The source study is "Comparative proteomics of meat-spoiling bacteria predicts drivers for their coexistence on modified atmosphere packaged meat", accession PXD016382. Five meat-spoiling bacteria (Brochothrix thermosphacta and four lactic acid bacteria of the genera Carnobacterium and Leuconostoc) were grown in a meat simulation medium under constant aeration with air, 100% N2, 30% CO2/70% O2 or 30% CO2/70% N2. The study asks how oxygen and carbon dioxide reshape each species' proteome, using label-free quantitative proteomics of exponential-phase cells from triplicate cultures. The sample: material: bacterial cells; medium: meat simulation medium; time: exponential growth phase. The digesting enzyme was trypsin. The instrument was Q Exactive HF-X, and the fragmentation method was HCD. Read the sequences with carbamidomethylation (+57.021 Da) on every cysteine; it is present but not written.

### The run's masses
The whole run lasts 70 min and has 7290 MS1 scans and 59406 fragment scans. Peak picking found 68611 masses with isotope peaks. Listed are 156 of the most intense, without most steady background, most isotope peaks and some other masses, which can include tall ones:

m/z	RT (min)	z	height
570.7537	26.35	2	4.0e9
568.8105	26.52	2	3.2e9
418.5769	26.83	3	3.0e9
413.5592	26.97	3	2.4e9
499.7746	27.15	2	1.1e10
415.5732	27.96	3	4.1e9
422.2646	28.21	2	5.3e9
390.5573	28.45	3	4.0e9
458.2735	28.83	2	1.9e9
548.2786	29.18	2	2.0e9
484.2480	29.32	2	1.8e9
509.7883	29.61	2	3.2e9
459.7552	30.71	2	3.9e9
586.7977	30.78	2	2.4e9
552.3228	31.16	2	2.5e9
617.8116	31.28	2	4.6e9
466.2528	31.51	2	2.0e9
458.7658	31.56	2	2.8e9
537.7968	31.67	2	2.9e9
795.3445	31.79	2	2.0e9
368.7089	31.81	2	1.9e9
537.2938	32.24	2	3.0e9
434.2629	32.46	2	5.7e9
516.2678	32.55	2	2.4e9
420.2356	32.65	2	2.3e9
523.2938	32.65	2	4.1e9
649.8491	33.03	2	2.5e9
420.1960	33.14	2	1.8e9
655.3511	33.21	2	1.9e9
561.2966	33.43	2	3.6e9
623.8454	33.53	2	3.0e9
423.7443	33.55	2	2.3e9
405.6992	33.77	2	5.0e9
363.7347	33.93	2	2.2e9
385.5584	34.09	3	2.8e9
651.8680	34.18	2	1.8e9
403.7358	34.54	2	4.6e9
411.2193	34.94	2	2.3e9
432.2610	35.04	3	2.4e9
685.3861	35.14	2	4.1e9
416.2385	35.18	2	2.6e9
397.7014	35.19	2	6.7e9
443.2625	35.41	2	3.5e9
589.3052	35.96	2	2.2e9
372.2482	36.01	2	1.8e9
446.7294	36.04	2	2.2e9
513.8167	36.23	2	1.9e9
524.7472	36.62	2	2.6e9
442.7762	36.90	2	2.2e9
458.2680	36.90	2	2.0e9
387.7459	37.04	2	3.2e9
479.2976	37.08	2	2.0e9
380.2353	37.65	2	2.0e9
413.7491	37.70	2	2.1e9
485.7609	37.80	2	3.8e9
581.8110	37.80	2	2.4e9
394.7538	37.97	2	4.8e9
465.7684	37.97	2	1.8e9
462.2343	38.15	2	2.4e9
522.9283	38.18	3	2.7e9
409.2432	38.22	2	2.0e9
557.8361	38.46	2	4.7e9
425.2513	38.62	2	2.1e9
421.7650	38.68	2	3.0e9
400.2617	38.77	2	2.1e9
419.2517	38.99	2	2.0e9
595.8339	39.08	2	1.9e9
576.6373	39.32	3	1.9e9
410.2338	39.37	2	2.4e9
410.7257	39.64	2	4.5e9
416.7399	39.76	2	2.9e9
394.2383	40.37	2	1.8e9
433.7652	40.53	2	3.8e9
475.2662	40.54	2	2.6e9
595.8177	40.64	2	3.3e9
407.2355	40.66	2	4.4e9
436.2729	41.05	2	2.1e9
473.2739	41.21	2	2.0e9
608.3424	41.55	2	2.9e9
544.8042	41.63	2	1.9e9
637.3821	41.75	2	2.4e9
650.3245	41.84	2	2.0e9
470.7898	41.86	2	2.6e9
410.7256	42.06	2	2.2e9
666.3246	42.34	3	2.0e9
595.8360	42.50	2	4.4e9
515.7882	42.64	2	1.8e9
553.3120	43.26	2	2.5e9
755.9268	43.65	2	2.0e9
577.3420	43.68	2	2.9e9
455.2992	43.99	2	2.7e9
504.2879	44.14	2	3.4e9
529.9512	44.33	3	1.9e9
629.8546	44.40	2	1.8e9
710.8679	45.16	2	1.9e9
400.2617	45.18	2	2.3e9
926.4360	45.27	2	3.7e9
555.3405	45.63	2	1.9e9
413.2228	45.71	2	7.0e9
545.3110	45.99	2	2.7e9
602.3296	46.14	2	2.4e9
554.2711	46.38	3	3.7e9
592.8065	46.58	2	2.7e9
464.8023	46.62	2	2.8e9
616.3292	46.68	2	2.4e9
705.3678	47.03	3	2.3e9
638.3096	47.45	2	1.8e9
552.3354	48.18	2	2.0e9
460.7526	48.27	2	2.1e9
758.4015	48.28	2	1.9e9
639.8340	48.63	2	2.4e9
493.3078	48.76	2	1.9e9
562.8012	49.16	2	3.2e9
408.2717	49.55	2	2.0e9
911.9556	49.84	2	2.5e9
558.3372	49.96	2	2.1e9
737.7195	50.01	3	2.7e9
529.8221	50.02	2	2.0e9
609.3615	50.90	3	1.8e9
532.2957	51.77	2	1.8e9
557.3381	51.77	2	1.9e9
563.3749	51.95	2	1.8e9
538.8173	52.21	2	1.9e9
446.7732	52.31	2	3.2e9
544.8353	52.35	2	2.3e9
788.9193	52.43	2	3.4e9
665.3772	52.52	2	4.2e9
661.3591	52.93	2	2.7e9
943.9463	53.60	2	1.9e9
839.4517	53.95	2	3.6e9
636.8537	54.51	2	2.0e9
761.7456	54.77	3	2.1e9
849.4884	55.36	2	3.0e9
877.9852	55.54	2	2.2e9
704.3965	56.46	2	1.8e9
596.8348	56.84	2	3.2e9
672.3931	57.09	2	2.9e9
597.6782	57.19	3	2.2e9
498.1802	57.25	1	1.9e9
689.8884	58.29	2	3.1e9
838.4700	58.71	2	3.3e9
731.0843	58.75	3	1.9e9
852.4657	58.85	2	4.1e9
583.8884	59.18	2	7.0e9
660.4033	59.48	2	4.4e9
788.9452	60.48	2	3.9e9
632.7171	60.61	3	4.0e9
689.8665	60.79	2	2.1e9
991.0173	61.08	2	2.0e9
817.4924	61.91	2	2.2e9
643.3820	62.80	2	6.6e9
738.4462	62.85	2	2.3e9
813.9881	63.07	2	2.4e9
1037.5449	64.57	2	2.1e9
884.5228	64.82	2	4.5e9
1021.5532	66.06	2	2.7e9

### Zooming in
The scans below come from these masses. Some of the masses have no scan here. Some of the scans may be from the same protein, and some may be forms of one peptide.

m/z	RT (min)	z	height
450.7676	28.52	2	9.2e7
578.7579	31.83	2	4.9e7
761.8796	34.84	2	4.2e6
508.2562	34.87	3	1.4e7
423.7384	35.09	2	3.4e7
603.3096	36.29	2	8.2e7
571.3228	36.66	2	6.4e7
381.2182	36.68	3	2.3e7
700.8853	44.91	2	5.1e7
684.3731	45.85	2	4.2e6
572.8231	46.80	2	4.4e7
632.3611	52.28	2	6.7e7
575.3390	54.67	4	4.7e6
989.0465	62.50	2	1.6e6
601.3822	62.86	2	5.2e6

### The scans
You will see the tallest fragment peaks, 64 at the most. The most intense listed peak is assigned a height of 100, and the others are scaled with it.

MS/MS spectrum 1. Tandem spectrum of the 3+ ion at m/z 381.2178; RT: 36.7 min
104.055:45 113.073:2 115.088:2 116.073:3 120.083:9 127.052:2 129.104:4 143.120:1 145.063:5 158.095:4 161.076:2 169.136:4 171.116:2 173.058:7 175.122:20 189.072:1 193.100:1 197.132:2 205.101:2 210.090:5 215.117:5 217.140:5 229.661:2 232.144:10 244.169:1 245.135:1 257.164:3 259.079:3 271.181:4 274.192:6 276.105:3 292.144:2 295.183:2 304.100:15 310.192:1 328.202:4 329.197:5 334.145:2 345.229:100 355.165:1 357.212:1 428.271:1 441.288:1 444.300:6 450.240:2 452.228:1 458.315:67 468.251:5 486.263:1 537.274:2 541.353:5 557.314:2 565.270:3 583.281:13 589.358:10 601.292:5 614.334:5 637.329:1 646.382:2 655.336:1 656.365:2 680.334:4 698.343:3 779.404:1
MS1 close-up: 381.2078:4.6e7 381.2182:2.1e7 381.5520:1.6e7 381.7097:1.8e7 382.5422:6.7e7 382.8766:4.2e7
Peptide call: EDKLDPVIGR
Conf.: very high
Annotation: 175.12 = y(1), 232.14 = y(2), 345.23 = y(3), 444.30 = y(4), 541.35 = y(5), 271.18 = y(5)(2+), 486.26 = b(4), 601.29 = b(5), 698.34 = b(6), 158.10 = y(1)-NH3, 215.12 = y(2)-NH3, 328.20 = y(3)-NH3, 355.17 = b(3)-H2O, 468.25 = b(4)-H2O, 583.28 = b(5)-H2O, 292.14 = b(5)-H2O(2+), 680.33 = b(6)-H2O, 779.40 = b(7)-H2O, 143.12 = internal IG-CO, 169.14 = internal PV-CO, 171.12 = internal IG, 197.13 = internal PV
Likely interfering peptide: DGMIAVR (2+, m/z 381.21): 173.06 = b(2), 274.19 = y(2), 304.10 = b(3), 458.32 = y(4), 589.36 = y(5), 646.38 = y(6)

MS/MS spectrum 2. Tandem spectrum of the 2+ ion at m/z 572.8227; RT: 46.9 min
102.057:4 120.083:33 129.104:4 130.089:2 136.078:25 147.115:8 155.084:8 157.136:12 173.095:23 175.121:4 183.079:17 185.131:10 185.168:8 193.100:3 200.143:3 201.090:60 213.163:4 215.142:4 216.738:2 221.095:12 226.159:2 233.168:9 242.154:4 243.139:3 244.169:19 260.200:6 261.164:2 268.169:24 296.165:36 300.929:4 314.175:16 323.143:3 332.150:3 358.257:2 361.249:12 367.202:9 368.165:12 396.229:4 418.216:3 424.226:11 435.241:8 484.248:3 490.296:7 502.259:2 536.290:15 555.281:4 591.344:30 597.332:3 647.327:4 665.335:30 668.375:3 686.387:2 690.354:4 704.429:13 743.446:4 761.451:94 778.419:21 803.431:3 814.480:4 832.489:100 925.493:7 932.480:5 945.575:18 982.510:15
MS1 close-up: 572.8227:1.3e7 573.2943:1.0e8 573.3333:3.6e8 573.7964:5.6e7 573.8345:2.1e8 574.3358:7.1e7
Peptide call: VIELSIDEAR
Conf.: high
Annotation: 175.12 = y(1), 690.35 = y(6), 803.43 = y(7), 932.48 = y(8), 213.16 = b(2), 185.17 = a(2), 102.06 = imm. E
Likely interfering peptide: EAIAGLTETLK (2+, m/z 573.33): 147.12 = y(1), 201.09 = b(2), 260.20 = y(2), 314.18 = b(3), 361.25 = y(3), 490.30 = y(4), 591.34 = y(5), 704.43 = y(6), 761.45 = y(7), 832.49 = y(8), 945.58 = y(9)

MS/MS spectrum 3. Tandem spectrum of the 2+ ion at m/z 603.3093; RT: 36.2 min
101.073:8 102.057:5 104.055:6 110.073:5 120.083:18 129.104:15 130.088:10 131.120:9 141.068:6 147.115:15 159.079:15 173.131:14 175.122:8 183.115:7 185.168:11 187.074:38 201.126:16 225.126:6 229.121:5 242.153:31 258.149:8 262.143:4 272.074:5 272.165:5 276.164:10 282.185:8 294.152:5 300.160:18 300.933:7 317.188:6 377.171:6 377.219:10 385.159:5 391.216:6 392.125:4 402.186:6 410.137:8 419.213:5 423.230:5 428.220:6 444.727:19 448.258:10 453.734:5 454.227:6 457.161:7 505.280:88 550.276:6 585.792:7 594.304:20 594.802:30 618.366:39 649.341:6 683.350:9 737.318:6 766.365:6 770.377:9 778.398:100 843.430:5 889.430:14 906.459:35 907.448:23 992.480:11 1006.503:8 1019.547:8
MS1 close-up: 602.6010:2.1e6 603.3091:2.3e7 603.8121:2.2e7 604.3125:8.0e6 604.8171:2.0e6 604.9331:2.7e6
Peptide call: GELQCIGATTR
Conf.: very high
Annotation: 175.12 = y(1), 377.22 = y(3), 448.26 = y(4), 505.28 = y(5), 618.37 = y(6), 778.40 = y(7), 906.46 = y(8), 453.73 = y(8)(2+), 1019.55 = y(9), 187.07 = b(2), 300.16 = b(3), 428.22 = b(4), 889.43 = y(8)-NH3, 444.73 = y(8)-H2O(2+), 159.08 = a(2), 272.17 = a(3), 594.30 = prec-H2O(2+), 594.80 = prec-NH3(2+), 242.15 = internal LQ, 402.19 = internal LQC, 101.07 = imm. Q, 102.06 = imm. E

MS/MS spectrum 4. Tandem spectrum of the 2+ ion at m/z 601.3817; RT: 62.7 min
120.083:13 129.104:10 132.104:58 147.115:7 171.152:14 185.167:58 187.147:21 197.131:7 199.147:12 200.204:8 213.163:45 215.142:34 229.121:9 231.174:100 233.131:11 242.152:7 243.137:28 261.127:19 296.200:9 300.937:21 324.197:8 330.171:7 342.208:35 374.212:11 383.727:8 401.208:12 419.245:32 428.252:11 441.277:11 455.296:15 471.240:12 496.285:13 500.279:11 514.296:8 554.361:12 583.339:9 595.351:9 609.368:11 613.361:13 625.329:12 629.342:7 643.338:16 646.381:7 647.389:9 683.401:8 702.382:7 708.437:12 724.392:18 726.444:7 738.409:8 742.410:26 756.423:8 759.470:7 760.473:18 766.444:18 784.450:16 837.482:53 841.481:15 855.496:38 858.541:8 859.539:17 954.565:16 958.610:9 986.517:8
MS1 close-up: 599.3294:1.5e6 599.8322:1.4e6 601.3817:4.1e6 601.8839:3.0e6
Peptide call: VIEVLSRRTK as its M+1 isotope
Conf.: high
Annotation: 147.12 = y(1), 647.39 = y(5), 324.20 = y(5)(2+), 760.47 = y(6), 859.54 = y(7), 213.16 = b(2), 342.21 = b(3), 441.28 = b(4), 554.36 = b(5), 129.10 = y(1)-H2O, 185.17 = a(2)

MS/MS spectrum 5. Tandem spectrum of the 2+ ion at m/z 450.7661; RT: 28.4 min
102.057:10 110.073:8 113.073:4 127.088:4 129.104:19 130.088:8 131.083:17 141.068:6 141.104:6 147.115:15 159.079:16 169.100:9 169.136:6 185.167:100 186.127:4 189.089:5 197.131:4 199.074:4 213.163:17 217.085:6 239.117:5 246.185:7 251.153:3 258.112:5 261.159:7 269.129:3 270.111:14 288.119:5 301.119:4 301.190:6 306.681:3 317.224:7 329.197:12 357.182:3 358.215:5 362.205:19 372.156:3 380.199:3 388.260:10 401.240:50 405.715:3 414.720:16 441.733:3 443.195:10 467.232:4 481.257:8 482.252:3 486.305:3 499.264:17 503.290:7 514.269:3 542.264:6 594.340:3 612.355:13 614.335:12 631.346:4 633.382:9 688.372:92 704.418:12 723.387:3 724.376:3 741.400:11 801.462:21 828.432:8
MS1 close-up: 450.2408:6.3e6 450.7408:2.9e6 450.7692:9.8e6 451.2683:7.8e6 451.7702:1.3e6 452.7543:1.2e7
Peptide call: VIGQDAAVK
Conf.: very high
Annotation: 147.12 = y(1), 246.19 = y(2), 317.22 = y(3), 388.26 = y(4), 503.29 = y(5), 631.35 = y(6), 688.37 = y(7), 801.46 = y(8), 213.16 = b(2), 129.10 = y(1)-H2O, 130.09 = y(1)-NH3, 185.17 = a(2), 258.11 = internal DAA, 301.12 = internal GQD, 357.18 = internal DAAV, 372.16 = internal GQDA

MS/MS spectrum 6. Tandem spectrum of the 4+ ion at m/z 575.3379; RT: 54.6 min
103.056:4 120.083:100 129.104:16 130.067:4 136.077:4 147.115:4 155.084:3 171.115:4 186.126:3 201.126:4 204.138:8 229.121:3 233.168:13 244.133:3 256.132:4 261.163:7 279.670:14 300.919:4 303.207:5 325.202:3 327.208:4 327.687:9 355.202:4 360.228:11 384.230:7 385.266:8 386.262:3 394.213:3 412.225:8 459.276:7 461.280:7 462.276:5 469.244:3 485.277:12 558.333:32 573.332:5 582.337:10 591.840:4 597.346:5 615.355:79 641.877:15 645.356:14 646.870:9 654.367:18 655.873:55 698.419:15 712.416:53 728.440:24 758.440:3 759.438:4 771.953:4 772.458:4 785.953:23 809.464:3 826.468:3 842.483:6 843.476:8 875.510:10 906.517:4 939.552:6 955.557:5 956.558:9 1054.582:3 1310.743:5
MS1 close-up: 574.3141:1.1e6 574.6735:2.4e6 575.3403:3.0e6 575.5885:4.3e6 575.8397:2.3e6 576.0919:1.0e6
Peptide call: AGLKDPARPIGSFIFLGPTGVGK
Conf.: very high
Annotation: 147.12 = y(1), 204.14 = y(2), 303.21 = y(3), 360.23 = y(4), 461.28 = y(5), 558.33 = y(6), 279.67 = y(6)(2+), 615.36 = y(7), 728.44 = y(8), 875.51 = y(9), 485.28 = b(5), 582.34 = b(12)(2+), 1310.74 = b(13), 655.87 = b(13)(2+), 712.42 = b(14)(2+), 785.95 = b(15)(2+), 129.10 = y(1)-H2O, 186.13 = y(2)-H2O, 597.35 = y(7)-H2O, 573.33 = b(12)-H2O(2+), 646.87 = b(13)-H2O(2+), 155.08 = internal GP, 171.12 = internal GL, 233.17 = internal FI-CO, 244.13 = internal KD, 256.13 = internal GPT, 261.16 = internal FI, 325.20 = internal PAR, 355.20 = internal PIGS, 412.23 = internal KDPA, 120.08 = imm. F

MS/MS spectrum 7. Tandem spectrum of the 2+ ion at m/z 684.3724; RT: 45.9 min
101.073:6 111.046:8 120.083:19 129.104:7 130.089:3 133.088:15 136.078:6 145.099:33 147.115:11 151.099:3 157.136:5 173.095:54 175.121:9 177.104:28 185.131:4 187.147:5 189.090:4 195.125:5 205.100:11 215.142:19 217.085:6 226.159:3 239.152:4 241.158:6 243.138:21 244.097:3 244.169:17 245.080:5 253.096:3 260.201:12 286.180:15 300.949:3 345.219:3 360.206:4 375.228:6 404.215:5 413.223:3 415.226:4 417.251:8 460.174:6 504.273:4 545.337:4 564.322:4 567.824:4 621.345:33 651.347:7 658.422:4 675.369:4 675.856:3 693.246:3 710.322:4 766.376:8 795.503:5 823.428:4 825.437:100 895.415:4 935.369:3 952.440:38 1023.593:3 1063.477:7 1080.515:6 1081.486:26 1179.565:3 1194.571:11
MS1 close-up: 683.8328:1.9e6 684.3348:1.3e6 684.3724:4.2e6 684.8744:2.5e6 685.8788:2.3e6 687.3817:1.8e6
Peptide call: SEQDIHISLTPK
Conf.: high
Annotation: 147.12 = y(1), 244.17 = y(2), 345.22 = y(3), 545.34 = y(5), 658.42 = y(6), 1023.59 = y(9), 217.09 = b(2), 460.17 = b(4), 710.32 = b(6), 129.10 = y(1)-H2O, 130.09 = y(1)-NH3, 226.16 = y(2)-H2O, 567.82 = y(10)-NH3(2+), 189.09 = a(2), 675.37 = prec-H2O(2+), 675.86 = prec-NH3(2+), 101.07 = imm. Q

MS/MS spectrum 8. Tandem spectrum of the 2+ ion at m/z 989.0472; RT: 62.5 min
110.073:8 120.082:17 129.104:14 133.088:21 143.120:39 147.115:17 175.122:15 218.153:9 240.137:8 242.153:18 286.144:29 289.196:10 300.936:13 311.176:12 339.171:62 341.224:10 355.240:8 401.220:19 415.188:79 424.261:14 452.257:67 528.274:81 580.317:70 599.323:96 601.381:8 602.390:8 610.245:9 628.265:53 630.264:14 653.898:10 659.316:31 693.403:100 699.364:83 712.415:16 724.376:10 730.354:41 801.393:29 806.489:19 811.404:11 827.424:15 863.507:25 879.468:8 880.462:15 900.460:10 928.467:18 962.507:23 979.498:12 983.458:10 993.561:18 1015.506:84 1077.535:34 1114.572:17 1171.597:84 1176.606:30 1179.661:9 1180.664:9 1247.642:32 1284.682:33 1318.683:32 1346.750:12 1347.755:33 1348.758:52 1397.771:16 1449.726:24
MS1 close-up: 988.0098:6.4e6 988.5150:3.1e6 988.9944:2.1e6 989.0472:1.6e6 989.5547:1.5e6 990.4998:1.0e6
Peptide call: [Gln->pyro-Glu]-QQVLQLLGVSTQPNQANR
Conf.: very high
Annotation: 175.12 = y(1), 699.36 = y(6), 827.42 = y(7), 928.47 = y(8), 1015.51 = y(9), 1114.57 = y(10), 1171.60 = y(11), 1284.68 = y(12), 1397.77 = y(13), 339.17 = b(3), 452.26 = b(4), 580.32 = b(5), 693.40 = b(6), 806.49 = b(7), 863.51 = b(8), 311.18 = a(3), 424.26 = a(4), 341.22 = internal QVL, 355.24 = internal LQL

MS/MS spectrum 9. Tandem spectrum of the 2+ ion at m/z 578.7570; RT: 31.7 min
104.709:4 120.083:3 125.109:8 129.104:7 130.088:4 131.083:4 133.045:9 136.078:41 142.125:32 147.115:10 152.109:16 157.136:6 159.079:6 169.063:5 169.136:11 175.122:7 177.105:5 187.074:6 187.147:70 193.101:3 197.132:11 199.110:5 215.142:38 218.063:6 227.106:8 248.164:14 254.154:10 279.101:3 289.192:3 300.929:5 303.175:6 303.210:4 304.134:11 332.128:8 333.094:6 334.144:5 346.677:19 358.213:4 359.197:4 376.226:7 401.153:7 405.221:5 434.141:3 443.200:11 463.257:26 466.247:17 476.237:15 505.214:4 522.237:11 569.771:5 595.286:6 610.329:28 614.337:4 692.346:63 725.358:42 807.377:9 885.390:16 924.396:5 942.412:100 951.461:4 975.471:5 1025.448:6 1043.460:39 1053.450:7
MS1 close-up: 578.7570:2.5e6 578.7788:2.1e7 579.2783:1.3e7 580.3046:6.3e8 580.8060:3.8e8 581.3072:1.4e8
Peptide call: EGYDPEYGAR
Conf.: very high
Annotation: 175.12 = y(1), 466.25 = y(4), 595.29 = y(5), 692.35 = y(6), 346.68 = y(6)(2+), 807.38 = y(7), 187.07 = b(2), 169.06 = b(2)-H2O, 332.13 = b(3)-H2O, 159.08 = a(2), 136.08 = imm. Y

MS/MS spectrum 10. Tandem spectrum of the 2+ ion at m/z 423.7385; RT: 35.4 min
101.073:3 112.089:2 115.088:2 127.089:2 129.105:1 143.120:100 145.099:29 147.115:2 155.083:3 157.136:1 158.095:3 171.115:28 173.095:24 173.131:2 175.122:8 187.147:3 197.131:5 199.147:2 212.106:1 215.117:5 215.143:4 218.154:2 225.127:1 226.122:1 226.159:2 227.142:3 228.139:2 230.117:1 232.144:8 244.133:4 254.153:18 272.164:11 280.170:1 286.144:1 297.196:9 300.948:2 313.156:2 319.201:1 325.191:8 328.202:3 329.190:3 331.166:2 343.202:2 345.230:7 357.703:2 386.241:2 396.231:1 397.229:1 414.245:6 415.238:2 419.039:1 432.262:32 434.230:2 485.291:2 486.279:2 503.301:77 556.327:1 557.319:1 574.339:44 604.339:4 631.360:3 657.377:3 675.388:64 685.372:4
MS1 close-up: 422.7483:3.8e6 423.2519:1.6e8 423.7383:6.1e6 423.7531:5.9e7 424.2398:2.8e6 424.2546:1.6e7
Peptide call: ELGLDTAK
Conf.: high
Annotation: 147.12 = y(1), 218.15 = y(2), 319.20 = y(3), 434.23 = y(4), 604.34 = y(6), 129.11 = y(1)-H2O, 225.13 = b(2)-H2O, 215.14 = a(2), 272.16 = a(3)
Likely interfering peptide: GITAASLGR (2+, m/z 423.25): 171.12 = b(2), 175.12 = y(1), 232.14 = y(2), 343.20 = b(4), 345.23 = y(3), 432.26 = y(4), 503.30 = y(5), 574.34 = y(6), 675.39 = y(7)

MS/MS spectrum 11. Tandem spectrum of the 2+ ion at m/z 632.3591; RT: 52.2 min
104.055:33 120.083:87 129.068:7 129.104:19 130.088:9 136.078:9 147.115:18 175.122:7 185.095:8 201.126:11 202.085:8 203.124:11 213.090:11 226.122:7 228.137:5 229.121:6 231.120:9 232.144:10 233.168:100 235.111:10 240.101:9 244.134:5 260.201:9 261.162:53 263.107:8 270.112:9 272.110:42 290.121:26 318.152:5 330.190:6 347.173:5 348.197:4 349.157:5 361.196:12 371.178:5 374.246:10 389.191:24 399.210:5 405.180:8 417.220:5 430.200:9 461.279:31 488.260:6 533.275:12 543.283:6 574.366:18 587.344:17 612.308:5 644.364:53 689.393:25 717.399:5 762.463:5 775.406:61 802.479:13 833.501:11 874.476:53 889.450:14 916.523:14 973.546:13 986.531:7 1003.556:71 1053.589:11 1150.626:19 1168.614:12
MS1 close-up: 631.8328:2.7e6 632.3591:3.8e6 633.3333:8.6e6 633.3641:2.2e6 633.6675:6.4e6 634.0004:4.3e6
Peptide call: IFSNLDISLNK
Conf.: very high
Annotation: 147.12 = y(1), 374.25 = y(3), 461.28 = y(4), 574.37 = y(5), 689.39 = y(6), 802.48 = y(7), 916.52 = y(8), 1150.63 = y(10), 261.16 = b(2), 348.20 = b(3), 1003.56 = b(9), 129.10 = y(1)-H2O, 130.09 = y(1)-NH3, 244.13 = y(2)-NH3, 330.19 = b(3)-H2O, 986.53 = b(9)-NH3, 233.17 = a(2), 201.13 = internal IS, 202.09 = internal SN, 228.14 = internal NL, 229.12 = internal LD, 235.11 = internal FS, 349.16 = internal FSN, 430.20 = internal SNLD, 120.08 = imm. F
Likely interfering peptide: ASMVVMGPMLAR (2+, m/z 631.83): 175.12 = y(1), 290.12 = b(3), 389.19 = b(4), 488.26 = b(5), 587.34 = y(5), 644.36 = y(6), 775.41 = y(7), 874.48 = y(8), 973.55 = y(9)

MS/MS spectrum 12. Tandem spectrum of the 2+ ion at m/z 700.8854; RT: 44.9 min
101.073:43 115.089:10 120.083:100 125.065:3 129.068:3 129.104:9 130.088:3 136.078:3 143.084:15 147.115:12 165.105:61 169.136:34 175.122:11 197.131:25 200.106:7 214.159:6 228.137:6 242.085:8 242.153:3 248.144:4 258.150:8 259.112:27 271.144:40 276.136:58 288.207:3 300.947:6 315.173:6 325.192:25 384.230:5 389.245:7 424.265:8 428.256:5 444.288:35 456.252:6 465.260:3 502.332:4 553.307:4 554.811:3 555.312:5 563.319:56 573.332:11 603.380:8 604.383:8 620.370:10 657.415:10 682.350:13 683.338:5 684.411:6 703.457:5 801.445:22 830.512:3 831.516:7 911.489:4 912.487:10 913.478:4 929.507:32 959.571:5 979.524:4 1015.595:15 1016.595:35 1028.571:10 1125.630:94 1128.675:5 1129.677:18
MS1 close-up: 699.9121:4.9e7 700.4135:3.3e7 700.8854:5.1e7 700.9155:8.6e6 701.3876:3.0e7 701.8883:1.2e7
Peptide call: FQPVQVEEPSIK
Conf.: very high
Annotation: 147.12 = y(1), 444.29 = y(4), 573.33 = y(5), 801.45 = y(7), 929.51 = y(8), 465.26 = y(8)(2+), 1028.57 = y(9), 1125.63 = y(10), 563.32 = y(10)(2+), 276.14 = b(2), 129.10 = y(1)-H2O, 130.09 = y(1)-NH3, 911.49 = y(8)-H2O, 912.49 = y(8)-NH3, 456.25 = y(8)-H2O(2+), 554.81 = y(10)-NH3(2+), 259.11 = b(2)-NH3, 248.14 = a(2), 169.14 = internal PV-CO, 197.13 = internal PV, 228.14 = internal VQ, 325.19 = internal QPV, 553.31 = internal PVQVE, 682.35 = internal PVQVEE, 101.07 = imm. Q, 120.08 = imm. F
Likely interfering peptide: AAQLGQQVTLIEK (2+, m/z 699.91): 143.08 = b(2), 271.14 = b(3), 384.23 = b(4), 389.25 = y(3), 502.33 = y(4), 603.38 = y(5), 830.51 = y(7), 1015.60 = y(9), 1128.68 = y(10)

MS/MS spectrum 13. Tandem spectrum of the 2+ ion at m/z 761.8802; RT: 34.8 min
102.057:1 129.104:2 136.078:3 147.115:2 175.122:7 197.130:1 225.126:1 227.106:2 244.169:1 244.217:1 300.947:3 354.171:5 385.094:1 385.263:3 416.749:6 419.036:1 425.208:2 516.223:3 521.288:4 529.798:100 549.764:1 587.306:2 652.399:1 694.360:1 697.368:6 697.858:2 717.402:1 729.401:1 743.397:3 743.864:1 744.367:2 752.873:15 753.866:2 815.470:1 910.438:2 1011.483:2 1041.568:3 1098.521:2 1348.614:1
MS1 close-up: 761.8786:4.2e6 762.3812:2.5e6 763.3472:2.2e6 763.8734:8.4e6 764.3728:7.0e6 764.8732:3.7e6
Peptide call: EGYDPEYGARPIR
Conf.: high
Annotation: 175.12 = y(1), 385.26 = y(3), 416.75 = y(7)(2+), 529.80 = y(9)(2+), 587.31 = y(10)(2+), 652.40 = y(6)-NH3, 815.47 = y(7)-NH3, 1041.57 = y(9)-NH3, 521.29 = y(9)-NH3(2+), 102.06 = a(1), 752.87 = prec-H2O(2+), 227.11 = internal PE, 136.08 = imm. Y

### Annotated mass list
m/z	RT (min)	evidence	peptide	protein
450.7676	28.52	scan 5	VIGQDAAVK	ATP-dependent Clp protease ATP-binding subunit (A0A1D2KCM1)
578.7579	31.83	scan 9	EGYDPEYGAR	ATP-dependent Clp protease ATP-binding subunit (A0A1D2KCM1)
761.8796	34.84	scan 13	EGYDPEYGARPIR	ATP-dependent Clp protease ATP-binding subunit (A0A1D2KCM1)
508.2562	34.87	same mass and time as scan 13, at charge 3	EGYDPEYGARPIR	ATP-dependent Clp protease ATP-binding subunit (A0A1D2KCM1)
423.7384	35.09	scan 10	ELGLDTAK	ATP-dependent Clp protease ATP-binding subunit (A0A1D2KCM1)
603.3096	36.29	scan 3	GELQCIGATTR	ATP-dependent Clp protease ATP-binding subunit (A0A1D2KCM1)
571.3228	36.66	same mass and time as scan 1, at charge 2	EDKLDPVIGR	ATP-dependent Clp protease ATP-binding subunit (A0A1D2KCM1)
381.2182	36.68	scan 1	EDKLDPVIGR	ATP-dependent Clp protease ATP-binding subunit (A0A1D2KCM1)
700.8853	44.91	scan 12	FQPVQVEEPSIK	ATP-dependent Clp protease ATP-binding subunit (A0A1D2KCM1)
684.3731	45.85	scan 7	SEQDIHISLTPK	ATP-dependent Clp protease ATP-binding subunit (A0A1D2KCM1)
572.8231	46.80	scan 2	VIELSIDEAR	ATP-dependent Clp protease ATP-binding subunit (A0A1D2KCM1)
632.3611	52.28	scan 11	IFSNLDISLNK	ATP-dependent Clp protease ATP-binding subunit (A0A1D2KCM1)
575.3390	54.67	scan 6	AGLKDPARPIGSFIFLGPTGVGK	ATP-dependent Clp protease ATP-binding subunit (A0A1D2KCM1)
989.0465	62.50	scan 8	[Gln->pyro-Glu]-QQVLQLLGVSTQPNQANR	ATP-dependent Clp protease ATP-binding subunit (A0A1D2KCM1)
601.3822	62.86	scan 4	VIEVLSRRTK as its M+1 isotope	ATP-dependent Clp protease ATP-binding subunit (A0A1D2KCM1)

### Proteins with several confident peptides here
- Scans 1, 2, 3, 4, 5, 6, 7, 8, 9, 10, 11, 12 and 13: 13 peptides of ATP-dependent Clp protease ATP-binding subunit (CNY62_06330, A0A1D2KCM1). These scans cover residues 52-59, 87-96, 123-133, 136-153, 175-184, 191-200, 306-316, 333-344, 509-517, 528-550, 734-745 and 753-765 of its 833 residues.